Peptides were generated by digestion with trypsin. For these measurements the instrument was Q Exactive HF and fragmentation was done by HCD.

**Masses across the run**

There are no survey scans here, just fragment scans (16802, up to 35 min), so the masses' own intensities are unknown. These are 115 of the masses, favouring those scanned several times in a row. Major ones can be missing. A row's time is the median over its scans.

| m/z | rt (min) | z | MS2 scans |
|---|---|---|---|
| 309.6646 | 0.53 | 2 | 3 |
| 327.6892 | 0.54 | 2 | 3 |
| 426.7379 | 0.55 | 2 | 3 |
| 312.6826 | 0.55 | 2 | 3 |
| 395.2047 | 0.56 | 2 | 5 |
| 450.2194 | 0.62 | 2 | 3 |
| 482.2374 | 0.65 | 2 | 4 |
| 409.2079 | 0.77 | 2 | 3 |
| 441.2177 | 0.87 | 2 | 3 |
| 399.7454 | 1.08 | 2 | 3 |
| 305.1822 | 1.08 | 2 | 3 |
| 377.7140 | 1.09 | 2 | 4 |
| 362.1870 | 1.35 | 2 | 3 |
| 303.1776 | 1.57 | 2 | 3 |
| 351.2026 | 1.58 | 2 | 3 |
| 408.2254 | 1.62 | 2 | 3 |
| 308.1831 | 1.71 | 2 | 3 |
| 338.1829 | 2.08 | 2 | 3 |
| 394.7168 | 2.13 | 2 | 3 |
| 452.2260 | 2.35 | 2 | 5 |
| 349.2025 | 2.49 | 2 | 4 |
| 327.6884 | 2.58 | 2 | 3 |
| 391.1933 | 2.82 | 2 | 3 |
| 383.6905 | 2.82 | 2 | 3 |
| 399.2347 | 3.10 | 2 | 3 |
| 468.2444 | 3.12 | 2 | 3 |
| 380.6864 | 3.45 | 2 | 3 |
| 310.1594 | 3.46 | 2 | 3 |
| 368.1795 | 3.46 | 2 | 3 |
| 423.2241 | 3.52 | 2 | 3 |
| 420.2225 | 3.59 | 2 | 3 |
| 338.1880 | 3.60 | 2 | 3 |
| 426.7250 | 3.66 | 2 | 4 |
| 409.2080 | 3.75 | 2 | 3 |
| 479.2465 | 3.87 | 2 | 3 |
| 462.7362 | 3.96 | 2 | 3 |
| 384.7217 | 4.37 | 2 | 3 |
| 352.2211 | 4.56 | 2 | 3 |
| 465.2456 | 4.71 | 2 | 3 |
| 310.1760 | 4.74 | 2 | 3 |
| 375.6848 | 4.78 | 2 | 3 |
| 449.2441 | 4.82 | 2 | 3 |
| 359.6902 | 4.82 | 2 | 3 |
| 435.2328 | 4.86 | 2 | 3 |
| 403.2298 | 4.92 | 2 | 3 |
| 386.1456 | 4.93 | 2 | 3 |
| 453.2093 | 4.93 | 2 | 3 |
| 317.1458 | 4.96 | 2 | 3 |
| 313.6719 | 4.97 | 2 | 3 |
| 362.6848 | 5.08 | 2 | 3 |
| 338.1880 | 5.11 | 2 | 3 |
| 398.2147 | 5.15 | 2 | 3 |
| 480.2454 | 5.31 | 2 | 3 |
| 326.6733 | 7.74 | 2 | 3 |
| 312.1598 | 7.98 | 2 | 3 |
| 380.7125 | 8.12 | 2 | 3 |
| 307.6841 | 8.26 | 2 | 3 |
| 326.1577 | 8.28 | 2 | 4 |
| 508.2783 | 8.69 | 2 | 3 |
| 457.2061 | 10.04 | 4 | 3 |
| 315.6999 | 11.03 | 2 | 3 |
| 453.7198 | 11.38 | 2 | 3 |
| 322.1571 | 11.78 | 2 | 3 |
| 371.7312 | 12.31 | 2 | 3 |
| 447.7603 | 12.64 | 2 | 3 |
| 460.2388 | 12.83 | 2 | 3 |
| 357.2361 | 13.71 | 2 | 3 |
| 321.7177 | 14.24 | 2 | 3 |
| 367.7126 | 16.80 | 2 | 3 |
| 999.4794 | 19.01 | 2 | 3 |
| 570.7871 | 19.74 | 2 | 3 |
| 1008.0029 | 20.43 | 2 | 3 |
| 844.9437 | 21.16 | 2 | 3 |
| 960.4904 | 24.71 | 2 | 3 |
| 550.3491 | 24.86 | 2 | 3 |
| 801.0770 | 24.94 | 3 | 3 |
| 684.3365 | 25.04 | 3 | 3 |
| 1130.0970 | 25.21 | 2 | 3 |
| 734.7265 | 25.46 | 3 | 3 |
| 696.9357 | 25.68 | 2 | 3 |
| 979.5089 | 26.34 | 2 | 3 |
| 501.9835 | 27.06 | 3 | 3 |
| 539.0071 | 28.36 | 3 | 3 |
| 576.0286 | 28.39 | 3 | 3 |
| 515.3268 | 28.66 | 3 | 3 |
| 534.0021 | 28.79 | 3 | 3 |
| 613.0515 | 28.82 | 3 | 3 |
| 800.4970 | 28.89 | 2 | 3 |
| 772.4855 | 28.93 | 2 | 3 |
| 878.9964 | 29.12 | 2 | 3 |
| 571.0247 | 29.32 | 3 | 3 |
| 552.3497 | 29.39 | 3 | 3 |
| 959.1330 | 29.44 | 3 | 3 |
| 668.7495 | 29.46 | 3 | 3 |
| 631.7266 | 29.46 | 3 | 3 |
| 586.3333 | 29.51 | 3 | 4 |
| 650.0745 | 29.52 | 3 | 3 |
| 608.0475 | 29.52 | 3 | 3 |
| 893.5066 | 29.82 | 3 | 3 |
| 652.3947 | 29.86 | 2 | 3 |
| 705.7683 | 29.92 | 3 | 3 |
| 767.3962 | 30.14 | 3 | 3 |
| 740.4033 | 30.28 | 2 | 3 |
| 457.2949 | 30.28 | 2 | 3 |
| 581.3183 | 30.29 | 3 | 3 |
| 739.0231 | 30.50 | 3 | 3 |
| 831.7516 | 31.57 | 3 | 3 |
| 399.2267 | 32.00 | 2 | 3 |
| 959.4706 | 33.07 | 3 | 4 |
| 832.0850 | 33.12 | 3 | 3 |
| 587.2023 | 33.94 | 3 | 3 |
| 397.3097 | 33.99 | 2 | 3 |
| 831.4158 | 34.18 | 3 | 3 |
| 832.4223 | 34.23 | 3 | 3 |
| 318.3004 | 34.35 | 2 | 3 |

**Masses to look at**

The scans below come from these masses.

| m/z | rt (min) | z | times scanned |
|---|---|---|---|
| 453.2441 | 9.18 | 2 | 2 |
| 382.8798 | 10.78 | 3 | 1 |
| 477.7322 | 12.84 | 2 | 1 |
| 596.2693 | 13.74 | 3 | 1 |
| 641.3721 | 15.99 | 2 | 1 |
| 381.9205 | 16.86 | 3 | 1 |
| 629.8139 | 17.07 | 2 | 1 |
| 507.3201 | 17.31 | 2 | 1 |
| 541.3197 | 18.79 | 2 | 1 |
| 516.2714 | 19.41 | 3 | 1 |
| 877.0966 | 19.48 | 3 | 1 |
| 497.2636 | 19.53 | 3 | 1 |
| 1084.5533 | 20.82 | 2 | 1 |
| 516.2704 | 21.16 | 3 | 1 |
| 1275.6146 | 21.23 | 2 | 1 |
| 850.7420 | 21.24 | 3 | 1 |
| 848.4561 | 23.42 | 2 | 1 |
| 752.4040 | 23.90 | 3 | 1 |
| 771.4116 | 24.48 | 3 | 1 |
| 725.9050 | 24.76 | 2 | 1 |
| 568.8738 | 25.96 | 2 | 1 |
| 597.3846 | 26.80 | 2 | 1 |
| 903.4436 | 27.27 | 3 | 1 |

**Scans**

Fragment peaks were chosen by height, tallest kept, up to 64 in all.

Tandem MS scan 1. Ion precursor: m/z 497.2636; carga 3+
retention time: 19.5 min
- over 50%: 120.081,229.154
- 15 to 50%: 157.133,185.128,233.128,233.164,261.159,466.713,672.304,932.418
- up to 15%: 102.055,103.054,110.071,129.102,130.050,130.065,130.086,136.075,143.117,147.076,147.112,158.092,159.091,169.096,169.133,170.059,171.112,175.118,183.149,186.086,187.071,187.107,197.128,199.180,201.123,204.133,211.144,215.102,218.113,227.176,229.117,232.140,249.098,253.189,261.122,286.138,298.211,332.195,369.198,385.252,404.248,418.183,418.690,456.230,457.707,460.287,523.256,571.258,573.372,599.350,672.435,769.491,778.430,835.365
Suggested sequence: FLALLPYTDSHGR, 99%
What each peak is: immonium H 110.071, immonium F 120.081, immonium Y 136.075, int LA-CO 157.133, y1-NH3+ 158.092, y1+ 175.118, int LP-CO 183.149, int LA 185.128, int LL-CO 199.180, int LP 211.144, int LL 227.176, y2+ 232.140, int PY-CO 233.128, a2+ 233.164, int PY 261.122, b2+ 261.159, int LAL 298.211, b3+ 332.195, y3+ 369.198, y7++ 418.183, y4+ 456.230, y8-H2O++ 457.707, y8++ 466.713, y9++ 523.256, y5+ 571.258, y6+ 672.304, y7+ 835.365, y8+ 932.418

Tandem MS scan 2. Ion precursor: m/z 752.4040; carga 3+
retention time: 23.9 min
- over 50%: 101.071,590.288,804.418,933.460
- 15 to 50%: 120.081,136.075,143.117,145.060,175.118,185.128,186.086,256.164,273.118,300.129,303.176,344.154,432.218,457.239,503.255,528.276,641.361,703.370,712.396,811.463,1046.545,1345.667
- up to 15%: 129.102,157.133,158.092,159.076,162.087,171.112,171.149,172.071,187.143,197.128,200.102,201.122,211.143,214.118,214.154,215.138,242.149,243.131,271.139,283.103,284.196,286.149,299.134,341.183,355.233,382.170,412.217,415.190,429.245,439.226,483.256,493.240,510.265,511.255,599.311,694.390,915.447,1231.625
Suggested sequence: SGQALALAVVNGQLETLSAEQR, 99%
What each peak is: immonium Q 101.071, int AV-CO 143.117, b2+ 145.060, int AL-CO 157.133, y1-NH3+ 158.092, int SA 159.076, int AV 171.112, int NG 172.071, y1+ 175.118, int AL 185.128, int GQ 186.086, int TL-CO 187.143, int TL-H2O 197.128, int QA 200.102, int LS 201.122, int VN 214.118, int QL-CO 214.154, int TL 215.138, int QL 242.149, int LE 243.131, int ALA 256.164, int VNG 271.139, b3+ 273.118, int LAV 284.196, y2-NH3+ 286.149, int NGQ 300.129, y2+ 303.176, b4+ 344.154, int ALAV 355.233, y3-NH3+ 415.190, a5+ 429.245, y3+ 432.218, b5-H2O+ 439.226, b5+ 457.239, y4+ 503.255, b6-H2O+ 510.265, b6+ 528.276, y5+ 590.288, b7+ 641.361, b8-H2O+ 694.390, y6+ 703.370, b8+ 712.396, y7+ 804.418, b9+ 811.463, y8-H2O+ 915.447, y8+ 933.460, y9+ 1046.545, y11+ 1231.625, y12+ 1345.667

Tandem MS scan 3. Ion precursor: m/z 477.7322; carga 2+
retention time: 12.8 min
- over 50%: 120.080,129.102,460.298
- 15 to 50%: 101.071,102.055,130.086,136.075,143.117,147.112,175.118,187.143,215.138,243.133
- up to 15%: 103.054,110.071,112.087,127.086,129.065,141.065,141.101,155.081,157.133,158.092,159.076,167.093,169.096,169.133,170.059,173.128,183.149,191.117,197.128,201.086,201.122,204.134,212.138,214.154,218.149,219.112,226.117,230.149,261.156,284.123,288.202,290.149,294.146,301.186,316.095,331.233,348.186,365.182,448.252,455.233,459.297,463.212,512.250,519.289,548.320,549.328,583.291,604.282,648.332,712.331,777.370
Suggested sequence: LEEAFAM[+15.9949]K, 99%
What each peak is: immonium E 102.055, immonium F 120.080, y1-H2O+ 129.102, y1-NH3+ 130.086, y1+ 147.112, a2+ 215.138, y2-CH4SO+ 230.149, b2+ 243.133, int AFA 290.149, y2+ 294.146, y3-CH4SO+ 301.186, y3+ 365.182, y4-CH4SO+ 448.252, y4+ 512.250, y5-CH4SO+ 519.289, y5+ 583.291, y6-CH4SO+ 648.332, y6+ 712.331, y7-CH4SO+ 777.370

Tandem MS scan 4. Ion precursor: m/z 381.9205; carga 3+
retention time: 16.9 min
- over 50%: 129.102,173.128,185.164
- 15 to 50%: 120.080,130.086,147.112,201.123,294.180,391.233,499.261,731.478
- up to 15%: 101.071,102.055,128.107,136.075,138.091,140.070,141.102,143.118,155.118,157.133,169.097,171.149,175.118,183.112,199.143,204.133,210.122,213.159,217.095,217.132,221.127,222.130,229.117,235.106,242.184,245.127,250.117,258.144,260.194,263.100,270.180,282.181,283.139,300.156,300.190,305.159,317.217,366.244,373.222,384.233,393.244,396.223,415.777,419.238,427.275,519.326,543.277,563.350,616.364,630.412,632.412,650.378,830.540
Suggested sequence: LVTVVIKPFK, 99%
What each peak is: immonium F 120.080, y1-H2O+ 129.102, y1-NH3+ 130.086, y1+ 147.112, a2+ 185.164, b2+ 213.159, int VTV-H2O 282.181, y2+ 294.180, int VTV 300.190, y6++ 366.244, y3-H2O+ 373.222, y3+ 391.233, y7++ 415.777, y4+ 519.326, y5+ 632.412, y6+ 731.478, y7+ 830.540

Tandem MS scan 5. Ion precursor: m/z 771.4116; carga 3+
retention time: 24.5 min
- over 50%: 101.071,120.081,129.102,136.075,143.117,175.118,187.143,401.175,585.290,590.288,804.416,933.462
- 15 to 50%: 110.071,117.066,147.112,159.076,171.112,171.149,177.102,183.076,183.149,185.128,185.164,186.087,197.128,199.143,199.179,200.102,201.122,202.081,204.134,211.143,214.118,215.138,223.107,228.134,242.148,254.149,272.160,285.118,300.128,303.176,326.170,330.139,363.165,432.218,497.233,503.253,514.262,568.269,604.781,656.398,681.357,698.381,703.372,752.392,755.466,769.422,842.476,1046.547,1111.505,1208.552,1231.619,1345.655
Relative to scan 2, this peptide measures about 57.02 Da heavier. The peaks in common include that scan's y4+, y5+, y6+, y7+, y8+, y9+, y11+ and y12+. Shifted by that mass: that scan's b2+ to 202.081, b3+ to 330.139, b4+ to 401.175, b5+ to 514.262, b6+ to 585.290.
Suggested sequence: [+57.0215]-SGQALALAVVNGQLETLSAEQR, 70% or another sequence or form, 30%
What each peak is: immonium Q 101.071, a1+ 117.066, int AV-CO 143.117, int SA 159.076, int AV 171.112, int VV-CO 171.149, y1+ 175.118, int AL 185.128, int GQ 186.087, int TL-CO 187.143, int TL-H2O 197.128, int VV 199.143, int QA 200.102, int LS 201.122, b2+ 202.081, int VN 214.118, int TL 215.138, int QL 242.148, int LSA-H2O 254.149, int LSA 272.160, int NGQ 300.128, y2+ 303.176, b3+ 330.139, b4+ 401.175, y3+ 432.218, b5-NH3+ 497.233, y4+ 503.253, b5+ 514.262, b6-NH3+ 568.269, b6+ 585.290, y5+ 590.288, b7-NH3+ 681.357, b7+ 698.381, y6+ 703.372, b8-NH3+ 752.392, b8+ 769.422, y7+ 804.416, y8+ 933.462, y9+ 1046.547, y11+ 1231.619, y12+ 1345.655

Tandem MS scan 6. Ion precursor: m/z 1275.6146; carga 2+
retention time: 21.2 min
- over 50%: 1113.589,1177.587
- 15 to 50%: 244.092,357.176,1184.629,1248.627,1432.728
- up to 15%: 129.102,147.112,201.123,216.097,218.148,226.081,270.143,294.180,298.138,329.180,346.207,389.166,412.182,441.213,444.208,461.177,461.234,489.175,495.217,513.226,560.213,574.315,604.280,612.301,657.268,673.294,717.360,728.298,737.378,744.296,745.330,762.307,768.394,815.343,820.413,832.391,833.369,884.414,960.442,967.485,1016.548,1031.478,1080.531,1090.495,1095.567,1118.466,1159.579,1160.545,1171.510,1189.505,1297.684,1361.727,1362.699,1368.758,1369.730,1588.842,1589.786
Suggested sequence: NELSSVDGC[+57.0215]GVAIAPPVM[+15.9949]YLDQAK, 99%
What each peak is: y1-H2O+ 129.102, y1+ 147.112, y2-NH3+ 201.123, a2+ 216.097, y2+ 218.148, b2-H2O+ 226.081, b2+ 244.092, int PPV 294.180, a3+ 329.180, y3+ 346.207, b3+ 357.176, int SSVD 389.166, int PPVM[+15.9949] 441.213, b4+ 444.208, y4+ 461.234, b5-H2O+ 513.226, y5+ 574.315, int PPVM[+15.9949]Y 604.280, b6-H2O+ 612.301, int PPVM[+15.9949]YL 717.360, b7-NH3+ 728.298, y6+ 737.378, b7+ 745.330, y7-CH4SO+ 820.413, y7+ 884.414, y9+ 1080.531, y10-CH4SO+ 1113.589, b11+ 1118.466, y10-H2O+ 1159.579, y10-NH3+ 1160.545, b12-H2O+ 1171.510, y10+ 1177.587, y11-CH4SO+ 1184.629, b12+ 1189.505, y11+ 1248.627, y12+ 1361.727, y13+ 1432.728, y15+ 1588.842

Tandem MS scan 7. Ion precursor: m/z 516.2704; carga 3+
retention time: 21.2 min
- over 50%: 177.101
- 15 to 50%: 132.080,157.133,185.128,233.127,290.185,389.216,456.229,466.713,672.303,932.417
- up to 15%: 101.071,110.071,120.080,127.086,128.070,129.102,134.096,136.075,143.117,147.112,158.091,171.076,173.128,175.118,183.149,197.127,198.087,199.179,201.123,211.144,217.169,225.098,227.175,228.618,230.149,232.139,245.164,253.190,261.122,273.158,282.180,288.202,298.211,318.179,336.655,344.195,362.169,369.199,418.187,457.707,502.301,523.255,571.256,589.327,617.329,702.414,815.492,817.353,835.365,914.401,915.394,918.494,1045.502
Against scan 1, this peptide measures about 57.02 Da heavier. Shared peaks include that scan's y4+, y5+, y6+, y7+, y7++, y8+, y8++ and y9++. Shifted by that mass: that scan's b2+ to 318.179, b3+ to 389.216.
Suggested sequence: [+57.0215]-FLALLPYTDSHGR, 75% or another sequence or form, 25%
What each peak is: immonium H 110.071, immonium F 120.080, immonium Y 136.075, int LA-CO 157.133, y1-NH3+ 158.091, y1+ 175.118, a1+ 177.101, int LP-CO 183.149, int LA 185.128, int LL-CO 199.179, int LP 211.144, int SH 225.098, int LL 227.175, y4++ 228.618, y2+ 232.139, int PY-CO 233.127, int PY 261.122, a2+ 290.185, int LAL 298.211, b2+ 318.179, y6++ 336.655, int PYT 362.169, y3+ 369.199, b3+ 389.216, y7++ 418.187, y4+ 456.229, y8-H2O++ 457.707, y8++ 466.713, b4+ 502.301, y9++ 523.255, y5+ 571.256, y6+ 672.303, y7-H2O+ 817.353, y7+ 835.365, y8-H2O+ 914.401, y8-NH3+ 915.394, y8+ 932.417, y9+ 1045.502

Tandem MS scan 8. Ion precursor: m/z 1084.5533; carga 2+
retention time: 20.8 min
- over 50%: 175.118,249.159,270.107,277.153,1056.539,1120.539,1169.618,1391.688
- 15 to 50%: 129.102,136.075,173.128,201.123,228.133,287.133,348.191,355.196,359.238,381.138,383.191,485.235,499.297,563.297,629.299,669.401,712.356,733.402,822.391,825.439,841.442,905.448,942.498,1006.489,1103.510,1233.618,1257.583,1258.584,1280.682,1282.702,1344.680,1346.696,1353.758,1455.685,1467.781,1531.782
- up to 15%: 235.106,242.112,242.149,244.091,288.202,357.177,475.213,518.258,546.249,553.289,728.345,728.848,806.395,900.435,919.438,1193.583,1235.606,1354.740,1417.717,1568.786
Suggested sequence: IYASTTNALINTGDGIGM[+15.9949]ALR, 99%
What each peak is: immonium Y 136.075, y1+ 175.118, int GIG 228.133, a2+ 249.159, b2+ 277.153, int TNA 287.133, y2+ 288.202, b3+ 348.191, y3+ 359.238, y5-CH4SO+ 499.297, b5-H2O+ 518.258, y5+ 563.297, y7-CH4SO+ 669.401, y7+ 733.402, b8+ 822.391, y9+ 905.448, y10-CH4SO+ 942.498, y10+ 1006.489, y11-CH4SO+ 1056.539, y11-NH3+ 1103.510, y11+ 1120.539, y12-CH4SO+ 1169.618, y12+ 1233.618, y13-CH4SO+ 1282.702, y13+ 1346.696, y15-CH4SO+ 1467.781, y15+ 1531.782

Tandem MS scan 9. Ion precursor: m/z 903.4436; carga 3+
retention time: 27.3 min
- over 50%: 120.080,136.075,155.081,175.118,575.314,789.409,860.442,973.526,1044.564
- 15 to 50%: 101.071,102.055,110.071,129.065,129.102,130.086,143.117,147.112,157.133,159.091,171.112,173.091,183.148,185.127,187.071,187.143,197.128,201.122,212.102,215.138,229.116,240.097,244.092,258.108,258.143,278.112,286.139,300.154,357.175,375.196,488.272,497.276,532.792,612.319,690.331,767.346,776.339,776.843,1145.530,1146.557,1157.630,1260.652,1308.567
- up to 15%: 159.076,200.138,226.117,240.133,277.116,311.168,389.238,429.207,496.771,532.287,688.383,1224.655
Suggested sequence: TLHLM[+15.9949]FEEQYNELALAVDSIAER, 99%
What each peak is: immonium Q 101.071, immonium E 102.055, immonium H 110.071, immonium F 120.080, immonium Y 136.075, int AV-CO 143.117, int LA-CO 157.133, int AV 171.112, y1+ 175.118, int LA 185.127, a2+ 187.143, b2-H2O+ 197.128, int SI 201.122, b2+ 215.138, int EQ-H2O 240.097, int NE 244.092, int EQ 258.108, int FE 277.116, int YN 278.112, int AVD 286.139, int NEL 357.175, y3+ 375.196, y5+ 575.314, b5+ 612.319, y6+ 690.331, b12++ 776.339, b12++ iso1 776.843, y7+ 789.409, y8+ 860.442, y9+ 973.526, y10+ 1044.564, b9+ 1145.530

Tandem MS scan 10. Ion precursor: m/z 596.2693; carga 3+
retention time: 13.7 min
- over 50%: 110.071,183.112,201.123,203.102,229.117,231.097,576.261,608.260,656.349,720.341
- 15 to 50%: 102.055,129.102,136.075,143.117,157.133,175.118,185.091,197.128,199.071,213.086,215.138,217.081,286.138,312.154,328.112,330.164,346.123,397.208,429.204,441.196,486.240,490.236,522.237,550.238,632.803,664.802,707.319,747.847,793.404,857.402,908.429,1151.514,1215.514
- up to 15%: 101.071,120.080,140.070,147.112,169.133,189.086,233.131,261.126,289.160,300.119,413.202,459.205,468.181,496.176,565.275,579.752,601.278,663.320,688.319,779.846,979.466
Suggested sequence: LDTEIGDADHGLNM[+15.9949]NR, 99%
What each peak is: immonium E 102.055, immonium H 110.071, y1+ 175.118, a2+ 201.123, b2+ 229.117, int IGD 286.138, y2+ 289.160, b3-H2O+ 312.154, int DTE-H2O 328.112, b3+ 330.164, int DTE 346.123, y7-CH4SO++ 397.208, y7++ 429.204, b4-H2O+ 441.196, b4+ 459.205, y4-CH4SO+ 486.240, y9-CH4SO++ 490.236, y9++ 522.237, y4+ 550.238, y11-CH4SO++ 576.261, y10++ 579.752, y11++ 608.260, y12-CH4SO++ 632.803, y6-CH4SO+ 656.349, y5+ 663.320, y12++ 664.802, y6+ 720.341, y14-CH4SO++ 747.847, y14++ 779.846, y7-CH4SO+ 793.404, y7+ 857.402, y8-CH4SO+ 908.429, y9-CH4SO+ 979.466, y11-CH4SO+ 1151.514, y11+ 1215.514

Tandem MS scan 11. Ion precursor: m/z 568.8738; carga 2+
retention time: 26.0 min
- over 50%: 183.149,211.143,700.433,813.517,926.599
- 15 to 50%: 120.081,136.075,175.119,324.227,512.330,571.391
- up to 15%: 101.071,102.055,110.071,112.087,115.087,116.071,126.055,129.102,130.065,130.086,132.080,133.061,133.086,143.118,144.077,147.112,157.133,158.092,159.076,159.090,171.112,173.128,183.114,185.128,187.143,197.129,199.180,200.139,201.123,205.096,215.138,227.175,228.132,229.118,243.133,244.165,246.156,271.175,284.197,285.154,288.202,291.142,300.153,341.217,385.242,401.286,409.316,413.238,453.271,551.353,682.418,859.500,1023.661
Suggested sequence: LPLLEGLILR, 99%
What each peak is: immonium E 102.055, immonium R-NH3 112.087, int GL-CO 143.118, y1-NH3+ 158.092, int GL 171.112, y1+ 175.119, a2+ 183.149, int LL-CO 199.180, b2+ 211.143, int LE-CO 215.138, int LL 227.175, int LE 243.133, y2-NH3+ 271.175, int GLI 284.197, y2+ 288.202, int LEG 300.153, b3+ 324.227, y3+ 401.286, int LLEG 413.238, int PLLE 453.271, y9++ 512.330, y5+ 571.391, y6-H2O+ 682.418, y6+ 700.433, y7+ 813.517, y8+ 926.599, y9+ 1023.661

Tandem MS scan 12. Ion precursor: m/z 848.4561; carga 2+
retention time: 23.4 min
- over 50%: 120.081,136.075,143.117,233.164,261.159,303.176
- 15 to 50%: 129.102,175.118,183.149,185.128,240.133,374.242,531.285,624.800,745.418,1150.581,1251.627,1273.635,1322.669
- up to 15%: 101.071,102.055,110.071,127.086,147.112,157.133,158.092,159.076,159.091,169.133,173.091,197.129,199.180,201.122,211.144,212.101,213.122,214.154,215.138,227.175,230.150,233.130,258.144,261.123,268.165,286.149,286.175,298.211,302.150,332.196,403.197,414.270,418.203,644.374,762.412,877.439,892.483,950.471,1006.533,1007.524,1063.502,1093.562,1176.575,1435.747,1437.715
Suggested sequence: TAINQFE[+57.0215]GYIKLNK, 20% or TAINQFEGYIK[+57.0215]LNK, 5% or another sequence or form, 75%
Positional isomers that this scan does not fully resolve.
What each peak is for the leading candidate: immonium Q 101.071, immonium F 120.081, y1-H2O+ 129.102, immonium Y 136.075, y1+ 147.112, b2+ 173.091, y2+ 261.159, b3-H2O+ 268.165, b3+ 286.175, y3+ 374.242, y12++ 762.412, b10-H2O+ 1176.575, b11+ 1322.669, b12+ 1435.747

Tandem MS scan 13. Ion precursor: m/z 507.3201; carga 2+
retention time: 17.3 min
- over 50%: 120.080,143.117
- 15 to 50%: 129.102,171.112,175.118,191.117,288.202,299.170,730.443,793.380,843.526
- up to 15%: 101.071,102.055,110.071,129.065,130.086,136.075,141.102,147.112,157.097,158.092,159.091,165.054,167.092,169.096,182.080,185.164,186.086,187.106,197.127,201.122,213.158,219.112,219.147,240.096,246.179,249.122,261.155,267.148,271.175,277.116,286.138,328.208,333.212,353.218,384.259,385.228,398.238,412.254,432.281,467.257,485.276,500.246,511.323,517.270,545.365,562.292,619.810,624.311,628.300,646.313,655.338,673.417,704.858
Suggested sequence: AVLGQLVSVK, 99%
What each peak is: immonium Q 101.071, y1-H2O+ 129.102, y1-NH3+ 130.086, a2+ 143.117, y1+ 147.112, b2+ 171.112, y2+ 246.179, int LGQ 299.170, y6-H2O++ 328.208, y3+ 333.212, int VLGQ 398.238, int LGQL 412.254, y4+ 432.281, y5+ 545.365, y6+ 673.417, y7+ 730.443, y8+ 843.526

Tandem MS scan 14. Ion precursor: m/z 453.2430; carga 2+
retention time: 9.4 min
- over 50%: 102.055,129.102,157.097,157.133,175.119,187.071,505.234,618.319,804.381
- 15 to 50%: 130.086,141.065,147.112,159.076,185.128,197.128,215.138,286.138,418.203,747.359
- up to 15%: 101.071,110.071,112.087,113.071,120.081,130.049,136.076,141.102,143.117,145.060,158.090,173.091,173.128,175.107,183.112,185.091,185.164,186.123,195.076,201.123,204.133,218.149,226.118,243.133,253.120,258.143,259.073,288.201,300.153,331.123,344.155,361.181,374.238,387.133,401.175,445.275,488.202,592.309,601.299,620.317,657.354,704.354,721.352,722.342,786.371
Suggested sequence: ALEM[+15.9949]AGVAK, 90%
What each peak is: immonium E 102.055, y1-H2O+ 129.102, y1-NH3+ 130.086, y1+ 147.112, a2+ 157.133, b2+ 185.128, y2-NH3+ 201.123, y2+ 218.149, y7++ 361.181, y4+ 374.238, y5+ 445.275, y6+ 592.309, y7-CH4SO+ 657.354, y7+ 721.352
Probably co-isolated: VGELSGGER, 2+, precursor 452.23. Ions: b2+ 157.097, y1+ 175.119, b3+ 286.138, y4+ 418.203, y5+ 505.234, y6+ 618.319, y7+ 747.359, y8+ 804.381

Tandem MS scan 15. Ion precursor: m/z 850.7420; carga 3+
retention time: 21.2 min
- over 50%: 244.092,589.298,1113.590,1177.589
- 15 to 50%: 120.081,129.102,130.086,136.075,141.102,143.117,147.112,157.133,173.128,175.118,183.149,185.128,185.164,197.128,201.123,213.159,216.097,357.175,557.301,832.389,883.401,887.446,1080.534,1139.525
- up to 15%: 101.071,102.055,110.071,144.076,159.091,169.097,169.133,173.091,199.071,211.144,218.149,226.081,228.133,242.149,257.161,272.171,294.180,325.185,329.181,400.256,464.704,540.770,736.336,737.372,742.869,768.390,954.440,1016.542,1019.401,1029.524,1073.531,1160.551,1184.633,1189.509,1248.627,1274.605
Same neutral mass as scan 6, at another charge and at about the same time. Recurring here: that scan's b2+, b3+, b12+, y1+, y2+, y9+, y10+ and y11+.
Suggested sequence: NELSSVDGC[+57.0215]GVAIAPPVM[+15.9949]YLDQAK, 90%
What each peak is: immonium Q 101.071, immonium E 102.055, y1-H2O+ 129.102, y1-NH3+ 130.086, immonium Y 136.075, int AP-CO 141.102, y1+ 147.112, int AI-CO 157.133, int AP 169.097, int PV-CO 169.133, int AI 185.128, int PV 197.128, y2-NH3+ 201.123, a2+ 216.097, y2+ 218.149, b2-H2O+ 226.081, int GVA 228.133, b2+ 244.092, int PPV 294.180, a3+ 329.181, b3+ 357.175, y9++ 540.770, y10-CH4SO++ 557.301, y10++ 589.298, y9-CH4SO+ 1016.542, b10+ 1019.401, y9+ 1080.534, y10-CH4SO+ 1113.590, y10-NH3+ 1160.551, y10+ 1177.589, y11-CH4SO+ 1184.633, b12+ 1189.509, y11+ 1248.627

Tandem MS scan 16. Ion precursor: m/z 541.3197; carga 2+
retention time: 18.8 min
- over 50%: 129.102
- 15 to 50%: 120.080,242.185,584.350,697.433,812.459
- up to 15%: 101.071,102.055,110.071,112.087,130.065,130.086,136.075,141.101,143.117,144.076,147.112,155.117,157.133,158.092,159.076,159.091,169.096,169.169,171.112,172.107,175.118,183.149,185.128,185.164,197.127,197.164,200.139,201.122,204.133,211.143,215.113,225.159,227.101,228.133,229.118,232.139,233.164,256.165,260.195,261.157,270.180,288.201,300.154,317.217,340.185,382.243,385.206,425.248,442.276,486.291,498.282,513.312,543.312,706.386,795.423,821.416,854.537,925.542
Suggested sequence: [+57.0215]-VLDLAAPIGR, 85% or another sequence or form, 15%
What each peak is: immonium R-NH3 112.087, a1+ 129.102, int AP-CO 141.101, int IG-CO 143.117, int LA-CO 157.133, y1-NH3+ 158.092, int AP 169.096, int IG 171.112, y1+ 175.118, int PI-CO 183.149, int LA 185.128, int LD-CO 201.122, int PI 211.143, y2-NH3+ 215.113, int LD 229.118, y2+ 232.139, a2+ 242.185, int LAA 256.165, b2+ 270.180, int DLA 300.154, b3+ 385.206, y4-NH3+ 425.248, y4+ 442.276, y5+ 513.312, y6+ 584.350, y7+ 697.433, y8+ 812.459, y9+ 925.542

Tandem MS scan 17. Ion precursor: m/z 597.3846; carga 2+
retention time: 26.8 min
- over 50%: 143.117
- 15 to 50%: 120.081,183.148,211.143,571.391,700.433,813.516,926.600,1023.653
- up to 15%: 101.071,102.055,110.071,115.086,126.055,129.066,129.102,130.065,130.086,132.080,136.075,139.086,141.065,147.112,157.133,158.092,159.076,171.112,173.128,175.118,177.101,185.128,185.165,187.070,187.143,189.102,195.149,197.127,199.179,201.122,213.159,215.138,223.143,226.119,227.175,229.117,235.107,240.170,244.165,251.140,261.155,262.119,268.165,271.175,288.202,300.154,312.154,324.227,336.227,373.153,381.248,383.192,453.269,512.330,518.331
Compared with scan 11, the neutral mass is about 57.02 Da heavier. The peaks in common include scan 11's y1+, y2+, y5+, y6+, y7+, y8+, y9+ and y9++. Shifted by that mass: that scan's b2+ to 268.165, b3+ to 381.248.
Suggested sequence: [+57.0215]-LPLLEGLILR, 85% or another sequence or form, 15%
What each peak is: immonium E 102.055, a1+ 143.117, y1-NH3+ 158.092, int EG-CO 159.076, b1+ 171.112, y1+ 175.118, int PL-CO 183.148, int EG 187.070, int LL-CO 199.179, int PL 211.143, int LL 227.175, a2+ 240.170, b2+ 268.165, y2-NH3+ 271.175, y2+ 288.202, int LEG 300.154, int PLL 324.227, b3+ 381.248, int PLLE 453.269, y9++ 512.330, y5+ 571.391, y6+ 700.433, y7+ 813.516, y8+ 926.600, y9+ 1023.653

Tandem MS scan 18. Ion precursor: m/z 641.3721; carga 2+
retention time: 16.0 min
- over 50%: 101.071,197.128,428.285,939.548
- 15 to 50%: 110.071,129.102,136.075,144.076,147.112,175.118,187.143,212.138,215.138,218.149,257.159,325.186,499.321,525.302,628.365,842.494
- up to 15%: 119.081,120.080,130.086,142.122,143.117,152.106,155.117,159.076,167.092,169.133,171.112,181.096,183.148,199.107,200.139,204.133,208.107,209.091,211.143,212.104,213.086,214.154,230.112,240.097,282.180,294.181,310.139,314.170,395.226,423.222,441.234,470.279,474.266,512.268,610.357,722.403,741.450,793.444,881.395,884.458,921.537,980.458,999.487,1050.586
Suggested sequence: LTQPTLEAPLAK, 99%
What each peak is: immonium Q 101.071, y1-H2O+ 129.102, y1-NH3+ 130.086, y1+ 147.112, int PT-CO 171.112, int PT-H2O 181.096, int PL-CO 183.148, a2+ 187.143, b2-H2O+ 197.128, int PT 199.107, y2-H2O+ 200.139, int PL 211.143, int TQ-H2O 212.104, b2+ 215.138, y2+ 218.149, int TQ 230.112, int APL 282.180, int LEA 314.170, b3-H2O+ 325.186, b4-NH3+ 423.222, y4+ 428.285, int PTLE 441.234, y9++ 470.279, y5+ 499.321, int PTLEA 512.268, y10-H2O++ 525.302, y6-H2O+ 610.357, y6+ 628.365, y7+ 741.450, y8+ 842.494, y9-H2O+ 921.537, y9+ 939.548, y10-NH3+ 1050.586

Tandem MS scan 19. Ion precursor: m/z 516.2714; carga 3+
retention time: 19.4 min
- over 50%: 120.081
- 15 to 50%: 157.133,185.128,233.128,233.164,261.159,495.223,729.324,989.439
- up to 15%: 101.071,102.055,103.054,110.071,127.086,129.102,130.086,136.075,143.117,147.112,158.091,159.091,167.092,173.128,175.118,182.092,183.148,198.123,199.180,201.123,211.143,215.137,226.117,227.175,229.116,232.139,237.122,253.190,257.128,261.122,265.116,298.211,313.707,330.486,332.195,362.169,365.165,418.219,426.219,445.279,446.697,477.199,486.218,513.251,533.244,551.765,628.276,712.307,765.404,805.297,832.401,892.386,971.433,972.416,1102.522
Compared with scan 1, this peptide measures about 57.02 Da heavier. Shared peaks include scan 1's b2+, b3+, y1+ and y2+. Shifted by that mass: scan 1's y3+ to 426.219, y4+ to 513.251, y5+ to 628.276, y6+ to 729.324, y7+ to 892.386.
Suggested sequence: FLALLPYTDSH[+57.0215]GR, 90%
What each peak is: immonium H 110.071, immonium F 120.081, immonium Y 136.075, int LA-CO 157.133, y1-NH3+ 158.091, y1+ 175.118, int LP-CO 183.148, int LA 185.128, int LL-CO 199.180, int LP 211.143, int LL 227.175, y2+ 232.139, int PY-CO 233.128, a2+ 233.164, int YT-CO 237.122, y4++ 257.128, int PY 261.122, b2+ 261.159, int YT 265.116, int LAL 298.211, b3+ 332.195, int PYT 362.169, y6++ 365.165, y3+ 426.219, b4+ 445.279, y7++ 446.697, int PYTD 477.199, y8-H2O++ 486.218, y8++ 495.223, y4+ 513.251, y9++ 551.765, y5+ 628.276, y6+ 729.324, y7+ 892.386, y8-H2O+ 971.433, y8-NH3+ 972.416, y8+ 989.439, y9+ 1102.522

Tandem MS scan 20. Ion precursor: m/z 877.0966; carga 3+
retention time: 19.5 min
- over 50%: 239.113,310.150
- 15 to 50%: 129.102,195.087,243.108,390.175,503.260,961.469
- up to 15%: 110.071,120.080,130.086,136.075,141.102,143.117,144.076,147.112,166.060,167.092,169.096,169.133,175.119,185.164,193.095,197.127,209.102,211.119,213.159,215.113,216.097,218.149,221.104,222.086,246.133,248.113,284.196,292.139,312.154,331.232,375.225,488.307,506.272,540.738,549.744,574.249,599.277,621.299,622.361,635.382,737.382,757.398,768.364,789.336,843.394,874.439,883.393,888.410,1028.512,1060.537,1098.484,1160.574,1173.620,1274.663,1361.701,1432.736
Suggested sequence: THAPVDFDTNVASTIVSHDAGYIAK, 99%
What each peak is: immonium H 110.071, immonium F 120.080, y1-H2O+ 129.102, y1-NH3+ 130.086, immonium Y 136.075, int AP-CO 141.102, y1+ 147.112, int AP 169.096, int PV-CO 169.133, int IV-CO 185.164, int PV 197.127, int HA 209.102, a2+ 211.119, int IV 213.159, int TN 216.097, y2+ 218.149, b2-H2O+ 221.104, b2+ 239.113, b3-H2O+ 292.139, b3+ 310.150, int PVD 312.154, y3+ 331.232, b5+ 506.272, b10-H2O++ 540.738, b10++ 549.744, int PVDFD 574.249, b11++ 599.277, b6+ 621.299, y7+ 737.382, y15-H2O++ 757.398, b7+ 768.364, y8+ 874.439, b8+ 883.393, y9+ 961.469, y10+ 1060.537, b10+ 1098.484, y22++ 1160.574, y11+ 1173.620, y12+ 1274.663, y13+ 1361.701, y14+ 1432.736

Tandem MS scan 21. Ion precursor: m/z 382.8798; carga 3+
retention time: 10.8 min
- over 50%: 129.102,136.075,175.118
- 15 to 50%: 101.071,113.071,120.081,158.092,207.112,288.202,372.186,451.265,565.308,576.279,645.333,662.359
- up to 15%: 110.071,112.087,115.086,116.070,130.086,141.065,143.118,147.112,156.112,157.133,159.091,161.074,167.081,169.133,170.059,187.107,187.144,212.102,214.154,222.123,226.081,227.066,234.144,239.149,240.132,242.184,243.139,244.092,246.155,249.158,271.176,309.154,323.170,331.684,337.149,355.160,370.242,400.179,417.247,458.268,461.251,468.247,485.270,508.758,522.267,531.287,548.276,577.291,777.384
Suggested sequence: IKQDPNYLR, 95%
What each peak is: immonium Q 101.071, immonium R-NH3 112.087, immonium Y 136.075, y1-NH3+ 158.092, y1+ 175.118, int PN 212.102, b2+ 242.184, b4++ 243.139, int QD 244.092, y2-NH3+ 271.176, y2+ 288.202, y5-NH3++ 323.170, y5++ 331.684, b3+ 370.242, int KQD 372.186, y3+ 451.265, b4-NH3+ 468.247, b4+ 485.270, y8-NH3++ 508.758, y4-NH3+ 548.276, y4+ 565.308, y5-NH3+ 645.333, y5+ 662.359, y6+ 777.384

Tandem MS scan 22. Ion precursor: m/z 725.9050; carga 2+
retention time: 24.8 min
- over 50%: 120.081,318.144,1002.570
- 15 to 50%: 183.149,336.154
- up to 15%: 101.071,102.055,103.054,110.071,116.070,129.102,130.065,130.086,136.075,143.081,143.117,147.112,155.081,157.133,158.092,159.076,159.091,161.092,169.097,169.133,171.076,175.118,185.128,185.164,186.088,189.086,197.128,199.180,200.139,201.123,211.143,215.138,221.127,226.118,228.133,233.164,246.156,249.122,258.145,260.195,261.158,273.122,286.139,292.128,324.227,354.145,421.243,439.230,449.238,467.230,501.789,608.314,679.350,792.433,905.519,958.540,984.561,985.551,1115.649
Suggested sequence: STFIPILANTFAR, 99%
What each peak is: immonium F 120.081, int LA-CO 157.133, y1-NH3+ 158.092, a2+ 161.092, b2-H2O+ 171.076, y1+ 175.118, int IP-CO 183.149, int LA 185.128, int AN 186.088, b2+ 189.086, int IP 211.143, int TF-CO 221.127, int FI-CO 233.164, y2+ 246.156, int TF 249.122, int FI 261.158, b3-H2O+ 318.144, int IPI 324.227, b3+ 336.154, a4+ 421.243, b4+ 449.238, y9++ 501.789, y5+ 608.314, y6+ 679.350, y7+ 792.433, y8+ 905.519, y9-H2O+ 984.561, y9-NH3+ 985.551, y9+ 1002.570, y10+ 1115.649

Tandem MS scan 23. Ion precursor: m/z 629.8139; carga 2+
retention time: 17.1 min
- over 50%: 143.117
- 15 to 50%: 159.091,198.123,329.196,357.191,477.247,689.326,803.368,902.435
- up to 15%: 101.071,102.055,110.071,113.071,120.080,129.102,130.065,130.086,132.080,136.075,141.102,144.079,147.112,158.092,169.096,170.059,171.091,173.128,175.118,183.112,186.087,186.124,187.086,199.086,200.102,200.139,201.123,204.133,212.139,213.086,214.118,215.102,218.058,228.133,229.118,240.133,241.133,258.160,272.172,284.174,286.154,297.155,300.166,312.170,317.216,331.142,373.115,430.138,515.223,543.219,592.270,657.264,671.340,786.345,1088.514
Suggested sequence: [+57.0215]-LWVNPDC[+57.0215]GLK, 85% or another sequence or form, 15%
What each peak is: y1-H2O+ 129.102, y1-NH3+ 130.086, a1+ 143.117, y1+ 147.112, immonium W 159.091, int VN-CO 186.124, int PD 213.086, int VN 214.118, int C[+57.0215]G 218.058, int WV-CO 258.160, int WV 286.154, y3+ 317.216, a2+ 329.196, int C[+57.0215]GL 331.142, b2+ 357.191, int PDC[+57.0215] 373.115, int PDC[+57.0215]G 430.138, y4+ 477.247, int PDC[+57.0215]GL 543.219, y5+ 592.270, y6+ 689.326, y7-NH3+ 786.345, y7+ 803.368, y8+ 902.435, y9+ 1088.514

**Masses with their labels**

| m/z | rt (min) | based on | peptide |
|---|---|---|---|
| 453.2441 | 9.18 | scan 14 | ALEM[+15.9949]AGVAK |
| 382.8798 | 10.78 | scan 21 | IKQDPNYLR |
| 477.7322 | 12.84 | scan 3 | LEEAFAM[+15.9949]K |
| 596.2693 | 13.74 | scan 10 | LDTEIGDADHGLNM[+15.9949]NR |
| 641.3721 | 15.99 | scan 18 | LTQPTLEAPLAK |
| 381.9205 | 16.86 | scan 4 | LVTVVIKPFK |
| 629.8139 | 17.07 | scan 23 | [+57.0215]-LWVNPDC[+57.0215]GLK |
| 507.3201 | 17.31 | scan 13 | AVLGQLVSVK |
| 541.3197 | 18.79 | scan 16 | [+57.0215]-VLDLAAPIGR |
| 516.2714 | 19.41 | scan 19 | FLALLPYTDSH[+57.0215]GR |
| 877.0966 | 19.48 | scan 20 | THAPVDFDTNVASTIVSHDAGYIAK |
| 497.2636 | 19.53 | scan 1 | FLALLPYTDSHGR |
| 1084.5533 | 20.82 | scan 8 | IYASTTNALINTGDGIGM[+15.9949]ALR |
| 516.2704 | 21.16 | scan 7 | [+57.0215]-FLALLPYTDSHGR (uncertain) |
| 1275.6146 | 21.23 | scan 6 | NELSSVDGC[+57.0215]GVAIAPPVM[+15.9949]YLDQAK |
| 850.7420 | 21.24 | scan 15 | NELSSVDGC[+57.0215]GVAIAPPVM[+15.9949]YLDQAK |
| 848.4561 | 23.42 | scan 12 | TAINQFE[+57.0215]GYIKLNK (only a guess) |
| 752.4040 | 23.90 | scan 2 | SGQALALAVVNGQLETLSAEQR |
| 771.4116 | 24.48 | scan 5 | [+57.0215]-SGQALALAVVNGQLETLSAEQR (uncertain) |
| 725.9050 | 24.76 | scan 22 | STFIPILANTFAR |
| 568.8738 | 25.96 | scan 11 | LPLLEGLILR |
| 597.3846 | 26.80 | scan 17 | [+57.0215]-LPLLEGLILR |
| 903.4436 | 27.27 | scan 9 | TLHLM[+15.9949]FEEQYNELALAVDSIAER |